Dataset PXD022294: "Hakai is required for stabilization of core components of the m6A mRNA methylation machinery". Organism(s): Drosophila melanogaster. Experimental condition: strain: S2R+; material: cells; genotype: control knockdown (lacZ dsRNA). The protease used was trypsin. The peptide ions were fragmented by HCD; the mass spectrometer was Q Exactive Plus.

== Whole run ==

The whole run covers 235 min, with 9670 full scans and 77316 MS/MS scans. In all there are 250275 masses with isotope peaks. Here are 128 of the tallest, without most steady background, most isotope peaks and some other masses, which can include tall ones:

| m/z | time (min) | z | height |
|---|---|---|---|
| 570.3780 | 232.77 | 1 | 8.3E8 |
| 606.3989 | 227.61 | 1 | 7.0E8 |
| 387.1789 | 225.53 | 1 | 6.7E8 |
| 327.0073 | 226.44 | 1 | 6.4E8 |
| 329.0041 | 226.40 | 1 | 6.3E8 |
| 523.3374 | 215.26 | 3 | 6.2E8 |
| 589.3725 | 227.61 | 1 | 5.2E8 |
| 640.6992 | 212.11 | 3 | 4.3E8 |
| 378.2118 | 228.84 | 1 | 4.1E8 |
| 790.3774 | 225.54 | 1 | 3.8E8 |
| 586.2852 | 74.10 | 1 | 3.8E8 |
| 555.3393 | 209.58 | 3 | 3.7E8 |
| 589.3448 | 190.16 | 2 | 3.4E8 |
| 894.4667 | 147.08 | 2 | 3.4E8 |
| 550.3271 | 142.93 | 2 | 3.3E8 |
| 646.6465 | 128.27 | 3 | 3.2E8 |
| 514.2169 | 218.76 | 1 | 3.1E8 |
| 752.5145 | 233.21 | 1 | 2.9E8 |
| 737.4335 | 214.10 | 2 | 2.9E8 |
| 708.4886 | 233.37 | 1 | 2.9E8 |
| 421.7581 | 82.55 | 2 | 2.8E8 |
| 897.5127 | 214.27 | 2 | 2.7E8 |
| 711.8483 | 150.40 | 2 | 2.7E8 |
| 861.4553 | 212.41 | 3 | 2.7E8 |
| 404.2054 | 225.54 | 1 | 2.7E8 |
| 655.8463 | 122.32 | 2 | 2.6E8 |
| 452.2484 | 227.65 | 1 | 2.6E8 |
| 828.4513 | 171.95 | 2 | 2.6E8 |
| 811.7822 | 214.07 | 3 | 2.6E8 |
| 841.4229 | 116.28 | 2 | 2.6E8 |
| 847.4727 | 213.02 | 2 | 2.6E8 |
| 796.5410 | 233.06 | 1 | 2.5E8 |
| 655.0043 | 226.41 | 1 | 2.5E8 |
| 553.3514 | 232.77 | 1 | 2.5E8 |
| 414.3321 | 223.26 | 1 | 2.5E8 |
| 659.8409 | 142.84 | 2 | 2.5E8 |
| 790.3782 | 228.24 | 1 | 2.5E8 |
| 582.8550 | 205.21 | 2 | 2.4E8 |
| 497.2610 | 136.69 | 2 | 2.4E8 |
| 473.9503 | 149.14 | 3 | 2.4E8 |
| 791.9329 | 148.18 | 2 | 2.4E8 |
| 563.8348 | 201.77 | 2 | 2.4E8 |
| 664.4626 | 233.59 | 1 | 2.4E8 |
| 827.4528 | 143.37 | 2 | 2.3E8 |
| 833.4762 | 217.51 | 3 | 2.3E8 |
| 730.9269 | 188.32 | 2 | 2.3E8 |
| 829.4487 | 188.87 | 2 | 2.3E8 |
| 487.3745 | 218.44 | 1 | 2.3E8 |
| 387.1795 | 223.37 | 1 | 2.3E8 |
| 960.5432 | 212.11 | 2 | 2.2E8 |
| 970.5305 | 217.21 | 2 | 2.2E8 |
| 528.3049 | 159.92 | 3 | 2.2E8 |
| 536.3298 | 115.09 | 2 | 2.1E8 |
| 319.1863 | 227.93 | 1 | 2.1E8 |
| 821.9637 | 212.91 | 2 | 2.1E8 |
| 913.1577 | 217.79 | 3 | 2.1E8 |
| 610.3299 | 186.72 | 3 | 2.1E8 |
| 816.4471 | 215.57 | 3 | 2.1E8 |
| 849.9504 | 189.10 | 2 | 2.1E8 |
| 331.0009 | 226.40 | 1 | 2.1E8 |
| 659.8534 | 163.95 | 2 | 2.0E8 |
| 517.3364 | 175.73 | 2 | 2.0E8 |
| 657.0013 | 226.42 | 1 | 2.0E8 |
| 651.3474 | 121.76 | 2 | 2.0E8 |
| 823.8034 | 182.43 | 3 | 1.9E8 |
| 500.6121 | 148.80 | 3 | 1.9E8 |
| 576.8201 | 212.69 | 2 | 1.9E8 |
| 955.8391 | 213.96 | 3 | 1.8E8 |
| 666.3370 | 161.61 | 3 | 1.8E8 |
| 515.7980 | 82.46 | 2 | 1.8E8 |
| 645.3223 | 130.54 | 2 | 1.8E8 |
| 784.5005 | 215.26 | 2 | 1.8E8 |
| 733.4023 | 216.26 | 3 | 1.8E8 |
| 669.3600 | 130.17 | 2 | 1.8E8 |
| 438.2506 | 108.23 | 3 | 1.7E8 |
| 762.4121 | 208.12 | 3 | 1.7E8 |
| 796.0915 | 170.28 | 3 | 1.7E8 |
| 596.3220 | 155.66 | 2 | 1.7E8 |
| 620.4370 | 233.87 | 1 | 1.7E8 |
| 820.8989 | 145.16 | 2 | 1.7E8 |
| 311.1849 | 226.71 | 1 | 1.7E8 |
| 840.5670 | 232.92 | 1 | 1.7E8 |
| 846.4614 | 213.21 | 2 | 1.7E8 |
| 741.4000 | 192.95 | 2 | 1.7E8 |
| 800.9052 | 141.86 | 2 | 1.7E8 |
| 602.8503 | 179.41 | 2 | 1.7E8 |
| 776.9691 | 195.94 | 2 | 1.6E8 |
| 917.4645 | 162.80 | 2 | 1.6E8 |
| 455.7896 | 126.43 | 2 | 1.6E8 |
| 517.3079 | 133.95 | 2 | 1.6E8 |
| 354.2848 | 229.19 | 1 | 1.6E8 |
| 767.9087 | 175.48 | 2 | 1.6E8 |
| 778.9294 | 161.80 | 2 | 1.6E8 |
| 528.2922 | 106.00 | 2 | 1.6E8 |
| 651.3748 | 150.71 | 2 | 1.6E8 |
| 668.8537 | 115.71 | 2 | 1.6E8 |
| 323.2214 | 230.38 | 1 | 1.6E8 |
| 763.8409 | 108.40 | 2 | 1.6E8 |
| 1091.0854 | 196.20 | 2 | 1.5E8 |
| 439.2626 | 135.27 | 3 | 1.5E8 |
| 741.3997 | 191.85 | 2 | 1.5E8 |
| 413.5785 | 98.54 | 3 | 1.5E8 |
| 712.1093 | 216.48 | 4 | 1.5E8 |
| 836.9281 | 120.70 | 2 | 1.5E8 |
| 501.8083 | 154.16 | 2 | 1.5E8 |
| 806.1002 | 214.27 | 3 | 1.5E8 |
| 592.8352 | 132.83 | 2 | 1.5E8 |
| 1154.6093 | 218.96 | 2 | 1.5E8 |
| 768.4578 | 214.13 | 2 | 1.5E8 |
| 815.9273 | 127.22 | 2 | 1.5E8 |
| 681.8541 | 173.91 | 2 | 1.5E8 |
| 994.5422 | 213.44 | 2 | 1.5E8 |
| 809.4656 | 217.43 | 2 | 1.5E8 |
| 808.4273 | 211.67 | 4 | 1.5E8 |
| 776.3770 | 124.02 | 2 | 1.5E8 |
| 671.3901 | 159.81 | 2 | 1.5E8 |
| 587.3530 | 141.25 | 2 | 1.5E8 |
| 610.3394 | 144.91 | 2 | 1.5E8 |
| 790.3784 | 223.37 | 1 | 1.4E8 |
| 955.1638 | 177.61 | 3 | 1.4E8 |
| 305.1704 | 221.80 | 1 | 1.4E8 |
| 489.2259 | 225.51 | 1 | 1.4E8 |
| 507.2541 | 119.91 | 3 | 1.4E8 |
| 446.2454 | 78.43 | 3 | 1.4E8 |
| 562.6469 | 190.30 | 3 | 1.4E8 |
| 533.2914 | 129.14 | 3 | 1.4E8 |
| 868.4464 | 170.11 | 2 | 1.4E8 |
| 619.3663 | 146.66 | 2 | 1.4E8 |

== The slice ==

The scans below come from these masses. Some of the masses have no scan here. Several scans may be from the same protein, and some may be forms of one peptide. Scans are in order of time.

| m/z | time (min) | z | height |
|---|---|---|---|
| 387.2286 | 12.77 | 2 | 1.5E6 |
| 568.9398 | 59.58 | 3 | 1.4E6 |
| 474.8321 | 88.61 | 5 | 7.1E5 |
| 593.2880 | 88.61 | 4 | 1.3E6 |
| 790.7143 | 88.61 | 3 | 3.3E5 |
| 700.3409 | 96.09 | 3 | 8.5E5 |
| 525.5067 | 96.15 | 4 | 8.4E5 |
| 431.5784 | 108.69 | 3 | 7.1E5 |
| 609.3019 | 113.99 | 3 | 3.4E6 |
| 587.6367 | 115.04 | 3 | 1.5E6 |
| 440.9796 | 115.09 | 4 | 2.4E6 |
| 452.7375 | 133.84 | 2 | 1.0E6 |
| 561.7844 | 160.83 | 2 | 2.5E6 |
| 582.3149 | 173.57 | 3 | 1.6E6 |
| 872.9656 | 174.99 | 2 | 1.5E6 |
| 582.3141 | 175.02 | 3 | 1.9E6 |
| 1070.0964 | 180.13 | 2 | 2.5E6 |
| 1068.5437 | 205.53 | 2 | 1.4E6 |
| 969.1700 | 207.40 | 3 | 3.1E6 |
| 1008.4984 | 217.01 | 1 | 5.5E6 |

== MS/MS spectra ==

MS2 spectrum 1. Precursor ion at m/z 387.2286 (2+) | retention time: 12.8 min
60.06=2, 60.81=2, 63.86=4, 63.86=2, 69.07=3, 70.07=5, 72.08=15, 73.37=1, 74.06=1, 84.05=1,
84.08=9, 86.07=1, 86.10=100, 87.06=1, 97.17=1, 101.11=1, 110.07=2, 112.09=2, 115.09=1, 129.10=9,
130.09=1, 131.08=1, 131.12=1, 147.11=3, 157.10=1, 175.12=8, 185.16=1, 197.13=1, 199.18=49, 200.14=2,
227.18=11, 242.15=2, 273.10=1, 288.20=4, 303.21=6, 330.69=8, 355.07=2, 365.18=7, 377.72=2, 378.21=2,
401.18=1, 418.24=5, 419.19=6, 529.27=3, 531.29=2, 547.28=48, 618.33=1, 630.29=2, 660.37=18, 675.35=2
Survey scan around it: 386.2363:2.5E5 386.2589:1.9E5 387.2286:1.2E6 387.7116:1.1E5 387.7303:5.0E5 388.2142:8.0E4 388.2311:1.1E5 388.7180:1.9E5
Ions assigned:
175.12  y1+
288.20  y2+
547.28  y5+
660.37  y6+
330.69  y6++
227.18  b2+
529.27  y5-H2O+
199.18  a2+
86.10  immonium L/I
112.09  immonium R-NH3
Peptide call: LISDGIR [very low, 35%]

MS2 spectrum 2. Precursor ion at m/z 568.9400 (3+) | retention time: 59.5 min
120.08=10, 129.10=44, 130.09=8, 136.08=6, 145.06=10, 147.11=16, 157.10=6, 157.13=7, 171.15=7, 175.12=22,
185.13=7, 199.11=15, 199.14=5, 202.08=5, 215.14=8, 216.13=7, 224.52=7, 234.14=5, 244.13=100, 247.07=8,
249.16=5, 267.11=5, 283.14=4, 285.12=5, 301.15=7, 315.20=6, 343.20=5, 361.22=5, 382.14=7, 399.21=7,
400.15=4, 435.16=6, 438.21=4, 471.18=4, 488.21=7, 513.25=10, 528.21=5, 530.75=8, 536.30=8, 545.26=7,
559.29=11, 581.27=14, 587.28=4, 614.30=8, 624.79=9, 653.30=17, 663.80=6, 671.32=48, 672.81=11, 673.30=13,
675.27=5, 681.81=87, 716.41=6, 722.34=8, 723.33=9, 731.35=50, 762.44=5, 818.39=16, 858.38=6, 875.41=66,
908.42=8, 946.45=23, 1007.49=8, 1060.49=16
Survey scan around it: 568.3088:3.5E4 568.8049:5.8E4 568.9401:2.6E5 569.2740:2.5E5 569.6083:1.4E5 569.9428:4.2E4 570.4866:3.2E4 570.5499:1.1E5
Ions assigned:
175.12  y1+
399.21  y3+
513.25  y4+
614.30  y5+
671.32  y6+
818.39  y7+
875.41  y8+
438.21  y8++
946.45  y9+
1060.49  y10+
530.75  y10++
581.27  y11++
624.79  y12++
653.30  y13++
681.81  y14++
731.35  y15++
145.06  b2+
244.13  b3+
343.20  b4+
858.38  y8-NH3+
672.81  y14-H2O++
673.30  y14-NH3++
722.34  y15-H2O++
216.13  a3+
315.20  a4+
129.10  GV-CO internal
157.10  GV internal
171.15  VV-CO internal
199.14  VV internal
202.08  NS internal
301.15  VGGS internal
120.08  immonium F
Peptide call: SGVVGGSTNAGFGTNSHR [very high, 99%]

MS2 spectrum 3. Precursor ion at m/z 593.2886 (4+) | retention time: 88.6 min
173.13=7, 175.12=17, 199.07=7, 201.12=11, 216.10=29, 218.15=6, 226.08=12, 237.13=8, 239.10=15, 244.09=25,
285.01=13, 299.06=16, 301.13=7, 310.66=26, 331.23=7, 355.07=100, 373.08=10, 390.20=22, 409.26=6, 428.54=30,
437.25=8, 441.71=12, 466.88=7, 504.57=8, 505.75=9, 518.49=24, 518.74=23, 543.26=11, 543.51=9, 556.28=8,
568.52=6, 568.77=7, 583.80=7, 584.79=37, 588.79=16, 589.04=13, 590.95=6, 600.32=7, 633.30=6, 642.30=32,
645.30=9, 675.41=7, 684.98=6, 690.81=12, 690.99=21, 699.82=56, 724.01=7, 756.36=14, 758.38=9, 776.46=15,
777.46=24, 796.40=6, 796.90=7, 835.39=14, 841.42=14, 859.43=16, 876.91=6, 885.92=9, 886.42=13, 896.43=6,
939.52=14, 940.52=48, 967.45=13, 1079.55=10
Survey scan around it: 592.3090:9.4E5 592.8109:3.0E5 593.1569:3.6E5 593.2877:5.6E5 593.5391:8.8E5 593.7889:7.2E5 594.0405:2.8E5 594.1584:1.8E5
Ions assigned:
175.12  y1+
310.66  y5++
441.71  y7++
505.75  y8++
556.28  y9++
584.79  y10++
390.20  y10+++
642.30  y11++
428.54  y11+++
699.82  y12++
466.88  y12+++
756.36  y13++
504.57  y13+++
835.39  y15++
885.92  y16++
590.95  y16+++
967.45  y17++
645.30  y17+++
690.99  y18+++
518.49  y18++++
724.01  y19+++
543.26  y19++++
568.52  y20++++
201.12  b2+
437.25  b4+
600.32  b5+
758.38  b7+
859.43  b8+
633.30  y11-H2O++
690.81  y12-H2O++
876.91  y16-H2O++
841.42  b8-H2O+
173.13  a2+
409.26  a4+
588.79  prec-H2O++++
589.04  prec-NH3++++
237.13  VH internal
301.13  HY internal
518.74  y18++++ 13C
543.51  y19++++ 13C
568.77  y20++++ 13C
886.42  y16++ 13C
Peptide call: VTVHYTGTLDDGTKFDSSRDR [very high, 99%]

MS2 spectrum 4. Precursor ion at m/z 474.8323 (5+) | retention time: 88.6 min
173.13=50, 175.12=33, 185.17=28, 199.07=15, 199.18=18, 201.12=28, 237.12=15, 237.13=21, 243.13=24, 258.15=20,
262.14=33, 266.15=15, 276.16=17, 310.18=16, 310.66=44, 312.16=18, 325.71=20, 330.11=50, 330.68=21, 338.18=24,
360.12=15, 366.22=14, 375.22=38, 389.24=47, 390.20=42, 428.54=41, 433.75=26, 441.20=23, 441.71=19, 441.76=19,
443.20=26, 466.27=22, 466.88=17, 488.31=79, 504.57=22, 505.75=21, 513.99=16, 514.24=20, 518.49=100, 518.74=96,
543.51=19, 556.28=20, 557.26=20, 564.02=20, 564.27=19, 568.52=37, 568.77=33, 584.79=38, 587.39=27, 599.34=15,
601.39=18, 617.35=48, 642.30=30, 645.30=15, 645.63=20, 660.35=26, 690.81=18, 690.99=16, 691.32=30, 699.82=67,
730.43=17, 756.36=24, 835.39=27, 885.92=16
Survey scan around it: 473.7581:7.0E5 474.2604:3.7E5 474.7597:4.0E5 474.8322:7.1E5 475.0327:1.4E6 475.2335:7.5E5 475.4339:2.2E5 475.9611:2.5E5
Same neutral mass as scan 3, in a different charge state and at about the same time. Recurring here: that scan's y12++, y12+++, y13++, y13+++, y15++, y16++, y17+++ and y18+++.
Ions assigned:
175.12  y1+
310.66  y5++
441.71  y7++
505.75  y8++
556.28  y9++
584.79  y10++
390.20  y10+++
642.30  y11++
428.54  y11+++
699.82  y12++
466.88  y12+++
756.36  y13++
504.57  y13+++
835.39  y15++
557.26  y15+++
885.92  y16++
645.30  y17+++
690.99  y18+++
201.12  b2+
690.81  y12-H2O++
173.13  a2+
338.18  TVH internal
645.63  y17+++ 13C
Peptide call: VTVHYTGTLDDGTKFDSSRDR [very high, 99%]

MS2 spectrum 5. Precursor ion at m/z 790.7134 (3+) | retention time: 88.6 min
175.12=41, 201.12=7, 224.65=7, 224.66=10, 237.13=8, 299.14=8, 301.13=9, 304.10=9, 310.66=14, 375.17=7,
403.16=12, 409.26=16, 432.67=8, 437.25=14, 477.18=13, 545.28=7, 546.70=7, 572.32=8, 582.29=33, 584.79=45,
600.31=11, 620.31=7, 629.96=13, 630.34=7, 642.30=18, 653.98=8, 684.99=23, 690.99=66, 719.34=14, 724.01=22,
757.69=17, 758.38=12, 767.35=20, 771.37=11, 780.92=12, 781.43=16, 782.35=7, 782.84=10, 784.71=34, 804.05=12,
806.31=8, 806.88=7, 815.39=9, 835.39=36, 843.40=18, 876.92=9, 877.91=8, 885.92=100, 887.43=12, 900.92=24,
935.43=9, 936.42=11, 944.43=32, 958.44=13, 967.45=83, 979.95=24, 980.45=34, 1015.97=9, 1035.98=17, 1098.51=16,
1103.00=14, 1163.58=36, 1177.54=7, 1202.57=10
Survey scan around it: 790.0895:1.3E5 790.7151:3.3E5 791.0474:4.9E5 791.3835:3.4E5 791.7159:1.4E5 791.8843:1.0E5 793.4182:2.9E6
Same neutral mass as scan 4, at another charge and at about the same time. Shared peaks include scan 4's b2+, y1+, y5++, y10++, y11++, y15++, y16++ and y18+++.
Ions assigned:
175.12  y1+
620.31  y5+
310.66  y5++
584.79  y10++
642.30  y11++
806.88  y14++
835.39  y15++
885.92  y16++
967.45  y17++
1035.98  y18++
690.99  y18+++
724.01  y19+++
757.69  y20+++
201.12  b2+
437.25  b4+
600.31  b5+
758.38  b7+
1202.57  b11+
1098.51  b20++
876.92  y16-H2O++
958.44  y17-H2O++
409.26  a4+
572.32  a5+
784.71  prec-H2O+++
237.13  VH internal
301.13  HY internal
Peptide call: VTVHYTGTLDDGTKFDSSRDR [very high, 99%]

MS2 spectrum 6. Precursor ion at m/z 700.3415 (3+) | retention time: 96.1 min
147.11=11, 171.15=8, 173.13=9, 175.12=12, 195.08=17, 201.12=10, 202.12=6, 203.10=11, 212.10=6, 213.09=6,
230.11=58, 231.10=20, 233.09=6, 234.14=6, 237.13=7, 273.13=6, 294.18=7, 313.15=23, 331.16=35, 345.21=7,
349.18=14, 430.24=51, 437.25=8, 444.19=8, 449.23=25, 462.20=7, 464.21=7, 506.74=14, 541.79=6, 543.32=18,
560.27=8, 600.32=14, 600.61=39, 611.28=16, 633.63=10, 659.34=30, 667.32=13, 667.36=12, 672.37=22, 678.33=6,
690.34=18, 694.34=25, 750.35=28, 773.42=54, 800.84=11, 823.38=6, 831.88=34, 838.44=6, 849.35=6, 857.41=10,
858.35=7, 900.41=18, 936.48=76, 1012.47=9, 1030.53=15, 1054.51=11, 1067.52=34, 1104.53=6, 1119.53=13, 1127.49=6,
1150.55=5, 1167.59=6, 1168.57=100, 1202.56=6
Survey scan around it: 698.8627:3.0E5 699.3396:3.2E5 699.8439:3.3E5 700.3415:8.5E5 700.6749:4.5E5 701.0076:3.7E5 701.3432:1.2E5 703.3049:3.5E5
Compared with scan 5, this peptide measures about 271.12 Da lighter. The peaks in common include that scan's b2+, b4+, b5+, b11+ and y1+. Shifted by that mass, divided by the ion's charge: that scan's y10++ to 449.23 (y8++ here), y11++ to 506.74 (y9++ here), y16++ to 750.35 (y14++ here), y17++ to 831.88 (y15++ here), y18++ to 900.41 (y16++ here).
Ions assigned:
175.12  y1+
349.18  y3+
464.21  y4+
611.28  y5+
449.23  y8++
1012.47  y9+
506.74  y9++
1127.49  y10+
750.35  y14++
831.88  y15++
900.41  y16++
600.61  y16+++
633.63  y17+++
667.32  y18+++
201.12  b2+
437.25  b4+
600.32  b5+
1202.56  b11+
823.38  y15-NH3++
173.13  a2+
694.34  prec-H2O+++
Peptide call: VTVHYTGTLDDGTKFDSSR [very high, 99%]

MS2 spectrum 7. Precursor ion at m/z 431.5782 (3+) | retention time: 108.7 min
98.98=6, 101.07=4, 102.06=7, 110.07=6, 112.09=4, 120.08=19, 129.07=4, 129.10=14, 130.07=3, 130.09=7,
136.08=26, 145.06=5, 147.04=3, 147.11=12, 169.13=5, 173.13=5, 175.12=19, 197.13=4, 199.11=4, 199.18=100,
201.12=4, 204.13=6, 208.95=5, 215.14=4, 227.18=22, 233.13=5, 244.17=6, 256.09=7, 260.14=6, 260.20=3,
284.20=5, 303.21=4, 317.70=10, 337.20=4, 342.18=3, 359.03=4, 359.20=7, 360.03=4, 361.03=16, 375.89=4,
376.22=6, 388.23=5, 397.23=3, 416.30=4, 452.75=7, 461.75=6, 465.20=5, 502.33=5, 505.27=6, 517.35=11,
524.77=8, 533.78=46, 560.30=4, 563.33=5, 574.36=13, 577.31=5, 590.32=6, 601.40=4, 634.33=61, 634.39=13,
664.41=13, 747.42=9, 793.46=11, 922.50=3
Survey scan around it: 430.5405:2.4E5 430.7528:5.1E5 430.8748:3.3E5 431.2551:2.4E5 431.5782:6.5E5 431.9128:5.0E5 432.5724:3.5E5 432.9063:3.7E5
Ions assigned:
175.12  y1+
303.21  y2+
416.30  y3+
517.35  y4+
664.41  y5+
793.46  y6+
397.23  y6++
922.50  y7+
461.75  y7++
505.27  y8++
533.78  y9++
590.32  y10++
227.18  b2+
284.20  b3+
388.23  y6-H2O++
452.75  y7-H2O++
524.77  y9-H2O++
199.18  a2+
145.06  GS internal
197.13  TL-H2O internal
215.14  TL internal
102.06  immonium E
112.09  immonium R-NH3
120.08  immonium F
Peptide call: LIGSEEFTLKR [very high, 99%]

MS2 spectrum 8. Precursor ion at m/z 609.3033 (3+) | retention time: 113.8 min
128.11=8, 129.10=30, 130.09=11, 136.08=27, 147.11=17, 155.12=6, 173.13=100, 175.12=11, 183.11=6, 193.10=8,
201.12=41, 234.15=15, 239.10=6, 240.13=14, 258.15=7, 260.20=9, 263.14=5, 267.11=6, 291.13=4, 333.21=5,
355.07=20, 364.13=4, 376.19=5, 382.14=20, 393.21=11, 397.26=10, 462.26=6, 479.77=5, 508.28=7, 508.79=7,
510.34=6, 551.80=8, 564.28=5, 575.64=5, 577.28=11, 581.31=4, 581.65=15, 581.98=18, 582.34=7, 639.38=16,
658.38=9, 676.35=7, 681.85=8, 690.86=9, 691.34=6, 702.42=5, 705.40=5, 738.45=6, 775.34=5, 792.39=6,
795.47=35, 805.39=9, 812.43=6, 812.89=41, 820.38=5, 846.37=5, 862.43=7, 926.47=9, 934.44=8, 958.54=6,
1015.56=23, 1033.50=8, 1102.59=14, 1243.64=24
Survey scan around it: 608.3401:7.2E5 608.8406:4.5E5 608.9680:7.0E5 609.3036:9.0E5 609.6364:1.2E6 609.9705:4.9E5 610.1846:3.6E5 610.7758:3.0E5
Ions assigned:
147.11  y1+
234.15  y2+
333.21  y3+
462.26  y4+
577.28  y5+
676.35  y6+
805.39  y7+
934.44  y8+
1033.50  y9+
1243.64  y11+
690.86  y12++
812.89  y14++
862.43  y15++
201.12  b2+
792.39  b7+
129.10  y1-H2O+
130.09  y1-NH3+
681.85  y12-H2O++
183.11  b2-H2O+
173.13  a2+
267.11  EH internal
364.13  DEH-H2O internal
382.14  DEH internal
Peptide call: TVDEHPIVEEVDEVSK with an M+1 precursor [high, 90%]

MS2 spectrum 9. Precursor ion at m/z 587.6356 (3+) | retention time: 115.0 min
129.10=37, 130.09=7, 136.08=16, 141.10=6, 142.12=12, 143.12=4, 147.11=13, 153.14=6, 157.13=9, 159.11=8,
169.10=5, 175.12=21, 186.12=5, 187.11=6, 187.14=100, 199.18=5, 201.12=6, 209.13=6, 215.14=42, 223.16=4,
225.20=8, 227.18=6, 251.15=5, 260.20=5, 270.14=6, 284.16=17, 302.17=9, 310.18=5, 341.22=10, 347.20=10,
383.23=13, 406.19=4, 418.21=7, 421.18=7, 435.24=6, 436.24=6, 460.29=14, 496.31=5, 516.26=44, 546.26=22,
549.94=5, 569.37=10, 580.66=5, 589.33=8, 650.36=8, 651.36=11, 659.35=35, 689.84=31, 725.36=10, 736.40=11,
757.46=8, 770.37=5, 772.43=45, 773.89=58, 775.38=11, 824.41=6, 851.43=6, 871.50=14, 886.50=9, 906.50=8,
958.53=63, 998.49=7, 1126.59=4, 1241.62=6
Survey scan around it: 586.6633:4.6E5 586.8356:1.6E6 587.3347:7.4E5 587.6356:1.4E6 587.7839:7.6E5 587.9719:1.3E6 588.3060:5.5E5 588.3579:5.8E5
Ions assigned:
175.12  y1+
347.20  y3+
460.29  y4+
589.33  y5+
736.40  y6+
851.43  y7+
998.49  y8+
1126.59  y9+
1241.62  y10+
689.84  y11++
725.36  y12++
773.89  y13++
516.26  y13+++
824.41  y14++
549.94  y14+++
215.14  b2+
383.23  b4+
187.14  a2+
270.14  TPA internal
421.18  PAHD internal
Peptide call: ITPAHDKFDFELATR [very high, 99%]

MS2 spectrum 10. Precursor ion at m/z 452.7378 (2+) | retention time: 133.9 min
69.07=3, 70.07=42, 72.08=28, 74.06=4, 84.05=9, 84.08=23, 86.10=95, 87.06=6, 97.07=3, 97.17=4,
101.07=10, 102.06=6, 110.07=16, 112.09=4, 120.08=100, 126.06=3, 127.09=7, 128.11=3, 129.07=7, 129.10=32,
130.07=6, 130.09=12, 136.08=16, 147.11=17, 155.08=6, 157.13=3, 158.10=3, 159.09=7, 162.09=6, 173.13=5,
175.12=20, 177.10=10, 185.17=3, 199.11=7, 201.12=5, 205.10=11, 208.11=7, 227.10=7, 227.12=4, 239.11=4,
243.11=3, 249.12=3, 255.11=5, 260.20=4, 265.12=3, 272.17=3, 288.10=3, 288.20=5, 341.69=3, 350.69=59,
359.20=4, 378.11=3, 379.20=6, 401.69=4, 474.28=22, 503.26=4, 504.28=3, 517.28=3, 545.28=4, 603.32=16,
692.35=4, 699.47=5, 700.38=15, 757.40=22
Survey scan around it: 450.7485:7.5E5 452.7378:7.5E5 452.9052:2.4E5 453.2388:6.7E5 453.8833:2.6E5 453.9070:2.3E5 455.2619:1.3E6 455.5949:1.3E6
Ions assigned:
175.12  y1+
288.20  y2+
474.28  y3+
603.32  y4+
700.38  y5+
350.69  y5++
757.40  y6+
379.20  y6++
205.10  b2+
341.69  y5-H2O++
177.10  a2+
127.09  GP-CO internal
155.08  GP internal
199.11  PE-CO internal
227.10  PE internal
70.07  immonium P
84.05  immonium E-H2O
86.10  immonium L/I
102.06  immonium E
112.09  immonium R-NH3
120.08  immonium F
159.09  immonium W
Peptide call: FGPEWLR [very high, 99%]

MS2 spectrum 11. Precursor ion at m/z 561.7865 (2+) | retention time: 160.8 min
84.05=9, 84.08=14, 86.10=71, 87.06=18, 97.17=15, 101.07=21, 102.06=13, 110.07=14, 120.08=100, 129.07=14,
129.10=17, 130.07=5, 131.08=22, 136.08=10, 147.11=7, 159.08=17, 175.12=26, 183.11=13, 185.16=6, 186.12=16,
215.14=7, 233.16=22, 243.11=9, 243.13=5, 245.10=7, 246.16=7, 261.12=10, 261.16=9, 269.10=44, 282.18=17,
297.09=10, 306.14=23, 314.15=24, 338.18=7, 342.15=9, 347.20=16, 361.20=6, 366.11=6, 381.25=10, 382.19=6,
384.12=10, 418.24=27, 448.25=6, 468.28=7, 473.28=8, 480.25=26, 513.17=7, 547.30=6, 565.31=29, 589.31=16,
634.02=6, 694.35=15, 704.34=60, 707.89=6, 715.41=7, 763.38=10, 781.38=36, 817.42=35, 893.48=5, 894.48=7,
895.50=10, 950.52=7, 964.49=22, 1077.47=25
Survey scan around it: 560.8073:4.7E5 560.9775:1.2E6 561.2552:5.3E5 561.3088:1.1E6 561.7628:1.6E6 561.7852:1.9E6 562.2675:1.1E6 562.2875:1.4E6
Ions assigned:
175.12  y1+
361.20  y2+
589.31  y4+
704.34  y5+
817.42  y6+
964.49  y7+
159.08  b2+
306.14  b3+
131.08  a2+
84.05  immonium E-H2O
86.10  immonium L/I
102.06  immonium E
120.08  immonium F
Peptide call: SAFLDEVWR [high, 90%]
Likely also present: C(+125.05)LSEFATAR, 2+, precursor 561.77. Ions: y2+ 246.16, b2+ 342.15, y3+ 347.20, y4+ 418.24, y5+ 565.31, y6+ 694.35, y7+ 781.38

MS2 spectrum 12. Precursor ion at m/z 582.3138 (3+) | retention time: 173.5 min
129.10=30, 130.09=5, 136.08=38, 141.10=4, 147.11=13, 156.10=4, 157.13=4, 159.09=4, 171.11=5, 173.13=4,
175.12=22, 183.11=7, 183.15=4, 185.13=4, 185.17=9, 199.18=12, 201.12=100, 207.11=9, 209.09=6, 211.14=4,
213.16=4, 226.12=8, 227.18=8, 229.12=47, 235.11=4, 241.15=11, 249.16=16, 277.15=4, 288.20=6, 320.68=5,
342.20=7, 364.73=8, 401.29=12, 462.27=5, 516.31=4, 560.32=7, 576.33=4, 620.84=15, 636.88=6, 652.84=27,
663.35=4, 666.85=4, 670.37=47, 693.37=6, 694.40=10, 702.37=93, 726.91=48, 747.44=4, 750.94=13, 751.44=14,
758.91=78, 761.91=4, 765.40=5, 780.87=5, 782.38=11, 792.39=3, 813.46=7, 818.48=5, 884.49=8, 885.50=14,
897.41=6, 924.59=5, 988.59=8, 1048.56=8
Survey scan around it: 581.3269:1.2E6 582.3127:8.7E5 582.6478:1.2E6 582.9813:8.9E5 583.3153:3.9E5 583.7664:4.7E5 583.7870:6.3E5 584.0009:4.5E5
Ions assigned:
175.12  y1+
288.20  y2+
401.29  y3+
516.31  y4+
663.35  y5+
792.39  y6+
652.84  y10++
702.37  y11++
758.91  y12++
229.12  b2+
342.20  b3+
620.84  y10-CH4SO++
670.37  y11-CH4SO++
693.37  y11-H2O++
726.91  y12-CH4SO++
201.12  a2+
185.17  IV-CO internal
199.18  LI-CO internal
213.16  IV internal
227.18  LI internal
Peptide call: DLIVNRLEEM(+15.99)DLLR [very high, 99%]

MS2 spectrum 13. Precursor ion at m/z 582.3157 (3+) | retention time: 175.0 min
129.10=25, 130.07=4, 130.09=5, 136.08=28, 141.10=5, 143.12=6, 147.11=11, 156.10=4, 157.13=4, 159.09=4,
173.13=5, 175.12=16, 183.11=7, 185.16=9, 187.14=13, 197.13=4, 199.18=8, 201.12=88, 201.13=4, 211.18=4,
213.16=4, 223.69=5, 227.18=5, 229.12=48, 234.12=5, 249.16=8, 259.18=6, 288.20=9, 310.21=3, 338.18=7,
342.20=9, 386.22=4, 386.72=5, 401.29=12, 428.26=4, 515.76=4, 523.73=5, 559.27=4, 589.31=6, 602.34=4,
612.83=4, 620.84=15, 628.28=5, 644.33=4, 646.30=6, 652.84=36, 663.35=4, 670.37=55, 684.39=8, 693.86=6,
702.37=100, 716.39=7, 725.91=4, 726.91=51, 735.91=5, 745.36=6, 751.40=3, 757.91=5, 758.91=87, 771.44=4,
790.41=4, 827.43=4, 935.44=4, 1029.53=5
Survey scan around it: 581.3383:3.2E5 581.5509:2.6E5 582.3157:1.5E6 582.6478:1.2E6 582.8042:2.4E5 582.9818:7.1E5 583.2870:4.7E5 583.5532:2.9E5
Same precursor as scan 12, but 2 min later. The peaks in common include scan 12's b3+, y1+, y2+, y3+, y5+, y10++, y11++ and y12++.
Ions assigned:
175.12  y1+
288.20  y2+
401.29  y3+
663.35  y5+
652.84  y10++
702.37  y11++
758.91  y12++
229.12  b2+
342.20  b3+
620.84  y10-CH4SO++
644.33  y10-NH3++
670.37  y11-CH4SO++
726.91  y12-CH4SO++
201.12  a2+
185.16  IV-CO internal
199.18  LI-CO internal
213.16  IV internal
227.18  LI internal
Peptide call: DLIVNRLEEM(+15.99)DLLR [very high, 99%]

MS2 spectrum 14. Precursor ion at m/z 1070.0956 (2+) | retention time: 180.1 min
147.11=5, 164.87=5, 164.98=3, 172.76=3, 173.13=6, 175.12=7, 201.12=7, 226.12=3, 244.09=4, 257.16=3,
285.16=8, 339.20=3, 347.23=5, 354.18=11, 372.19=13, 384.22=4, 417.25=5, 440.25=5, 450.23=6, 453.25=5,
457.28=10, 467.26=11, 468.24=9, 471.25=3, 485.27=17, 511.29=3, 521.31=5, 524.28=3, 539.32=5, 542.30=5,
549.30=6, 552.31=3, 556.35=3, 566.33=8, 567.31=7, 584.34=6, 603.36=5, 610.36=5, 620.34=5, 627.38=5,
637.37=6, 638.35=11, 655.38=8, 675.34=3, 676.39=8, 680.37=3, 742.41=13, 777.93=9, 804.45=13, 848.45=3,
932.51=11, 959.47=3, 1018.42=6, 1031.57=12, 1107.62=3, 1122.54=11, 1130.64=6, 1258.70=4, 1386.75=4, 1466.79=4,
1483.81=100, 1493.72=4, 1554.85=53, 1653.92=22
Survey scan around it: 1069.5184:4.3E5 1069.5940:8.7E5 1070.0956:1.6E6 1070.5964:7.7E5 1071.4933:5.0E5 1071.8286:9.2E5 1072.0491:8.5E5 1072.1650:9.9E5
Ions assigned:
147.11  y1+
347.23  y3+
676.39  y6+
804.45  y8+
932.51  y9+
1031.57  y10+
1130.64  y11+
1258.70  y12+
1386.75  y13+
1483.81  y14+
742.41  y14++
1554.85  y15+
777.93  y15++
1653.92  y16+
201.12  b2+
372.19  b4+
485.27  b5+
584.34  b6+
655.38  b7+
1107.62  b11+
1466.79  y14-NH3+
354.18  b4-H2O+
467.26  b5-H2O+
468.24  b5-NH3+
566.33  b6-H2O+
567.31  b6-NH3+
637.37  b7-H2O+
638.35  b7-NH3+
173.13  a2+
457.28  a5+
556.35  a6+
627.38  a7+
226.12  PQ internal
285.16  IGN internal
384.22  GNIV internal
453.25  PQQV internal
552.31  PQQVV internal
680.37  PQQVVQ internal
Peptide call: SIGNIVAPQQVVQGASLESLK with an M+1 precursor [very high, 99%]

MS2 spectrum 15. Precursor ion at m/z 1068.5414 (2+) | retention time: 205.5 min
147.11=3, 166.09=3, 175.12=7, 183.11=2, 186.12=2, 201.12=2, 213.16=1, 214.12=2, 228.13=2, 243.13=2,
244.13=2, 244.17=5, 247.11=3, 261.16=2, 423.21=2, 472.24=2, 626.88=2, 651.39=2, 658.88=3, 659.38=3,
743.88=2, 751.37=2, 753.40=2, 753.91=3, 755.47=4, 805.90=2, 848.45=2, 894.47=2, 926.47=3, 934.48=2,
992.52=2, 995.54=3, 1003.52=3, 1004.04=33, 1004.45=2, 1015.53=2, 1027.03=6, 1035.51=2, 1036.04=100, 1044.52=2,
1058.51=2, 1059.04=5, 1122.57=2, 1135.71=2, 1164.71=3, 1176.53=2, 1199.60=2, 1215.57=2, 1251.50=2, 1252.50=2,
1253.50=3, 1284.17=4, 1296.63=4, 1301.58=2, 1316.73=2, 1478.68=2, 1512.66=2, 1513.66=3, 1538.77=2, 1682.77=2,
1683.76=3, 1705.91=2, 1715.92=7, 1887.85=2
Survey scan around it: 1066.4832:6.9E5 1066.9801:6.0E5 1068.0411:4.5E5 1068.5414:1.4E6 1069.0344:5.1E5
Ions assigned: no assignments
Peptide call: unassigned

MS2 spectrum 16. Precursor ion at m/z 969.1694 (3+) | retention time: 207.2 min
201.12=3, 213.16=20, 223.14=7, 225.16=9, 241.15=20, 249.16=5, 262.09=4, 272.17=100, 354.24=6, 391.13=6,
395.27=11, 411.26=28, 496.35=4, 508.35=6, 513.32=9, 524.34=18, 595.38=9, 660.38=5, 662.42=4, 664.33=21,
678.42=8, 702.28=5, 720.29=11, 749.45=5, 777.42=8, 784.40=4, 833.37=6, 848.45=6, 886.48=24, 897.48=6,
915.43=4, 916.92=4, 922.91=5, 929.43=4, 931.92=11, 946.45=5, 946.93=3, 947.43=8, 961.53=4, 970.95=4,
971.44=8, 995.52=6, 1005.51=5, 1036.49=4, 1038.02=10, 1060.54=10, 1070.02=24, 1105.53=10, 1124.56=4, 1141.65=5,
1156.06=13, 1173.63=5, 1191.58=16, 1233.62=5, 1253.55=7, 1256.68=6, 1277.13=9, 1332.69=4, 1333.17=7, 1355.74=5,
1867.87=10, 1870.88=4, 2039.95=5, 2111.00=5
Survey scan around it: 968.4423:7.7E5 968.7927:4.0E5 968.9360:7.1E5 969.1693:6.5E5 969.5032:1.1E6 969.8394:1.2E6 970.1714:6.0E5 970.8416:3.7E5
Ions assigned: no assignments
Peptide call: no peptide assigned

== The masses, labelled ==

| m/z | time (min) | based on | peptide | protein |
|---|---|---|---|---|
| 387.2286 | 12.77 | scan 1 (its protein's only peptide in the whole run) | LISDGIR (only a guess) | Skel, if the peptide is right (rests on one peptide) |
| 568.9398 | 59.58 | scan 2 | SGVVGGSTNAGFGTNSHR | Gyf |
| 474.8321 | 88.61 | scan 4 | VTVHYTGTLDDGTKFDSSRDR | Fkbp12 |
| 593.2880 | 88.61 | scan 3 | VTVHYTGTLDDGTKFDSSRDR | Fkbp12 |
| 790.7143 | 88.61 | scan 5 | VTVHYTGTLDDGTKFDSSRDR | Fkbp12 |
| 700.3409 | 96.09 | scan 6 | VTVHYTGTLDDGTKFDSSR | Fkbp12 |
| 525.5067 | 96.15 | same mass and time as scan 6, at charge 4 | VTVHYTGTLDDGTKFDSSR | Fkbp12 |
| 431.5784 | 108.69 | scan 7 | LIGSEEFTLKR | ValRS-m |
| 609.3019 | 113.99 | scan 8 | TVDEHPIVEEVDEVSK with an M+1 precursor | shot |
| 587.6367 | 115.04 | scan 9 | ITPAHDKFDFELATR | ValRS-m |
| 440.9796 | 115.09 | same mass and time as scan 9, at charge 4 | ITPAHDKFDFELATR | ValRS-m |
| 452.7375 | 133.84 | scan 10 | FGPEWLR | Gyf |
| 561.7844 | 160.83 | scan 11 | SAFLDEVWR | ValRS-m |
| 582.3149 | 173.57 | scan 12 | DLIVNRLEEM(+15.99)DLLR | ValRS-m |
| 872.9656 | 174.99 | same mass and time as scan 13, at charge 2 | DLIVNRLEEM(+15.99)DLLR | ValRS-m |
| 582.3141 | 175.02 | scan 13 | DLIVNRLEEM(+15.99)DLLR | ValRS-m |
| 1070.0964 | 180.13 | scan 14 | SIGNIVAPQQVVQGASLESLK with an M+1 precursor | ValRS-m |
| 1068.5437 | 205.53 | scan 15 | unlabelled | - |
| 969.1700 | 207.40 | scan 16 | unlabelled | - |
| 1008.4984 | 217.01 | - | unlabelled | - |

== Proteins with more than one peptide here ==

- Scans 2 and 10: 2 peptides of GIGYF family protein Gyf (Gyf, Q7KQM6). These scans cover residues 7-13 and 249-266 of its 1574 residues.
- Scans 3, 4, 5 and 6: 2 peptides of Peptidyl-prolyl cis-trans isomerase Fkbp12 (Fkbp12, P48375). These scans cover residues 23-43 of its 108 residues.
- Scans 7, 9, 11, 12, 13 and 14: 5 peptides of valine--tRNA ligase (ValRS-m, Q9VSR7). These scans cover residues 148-156, 338-352, 384-397, 507-517 and 599-619 of its 994 residues.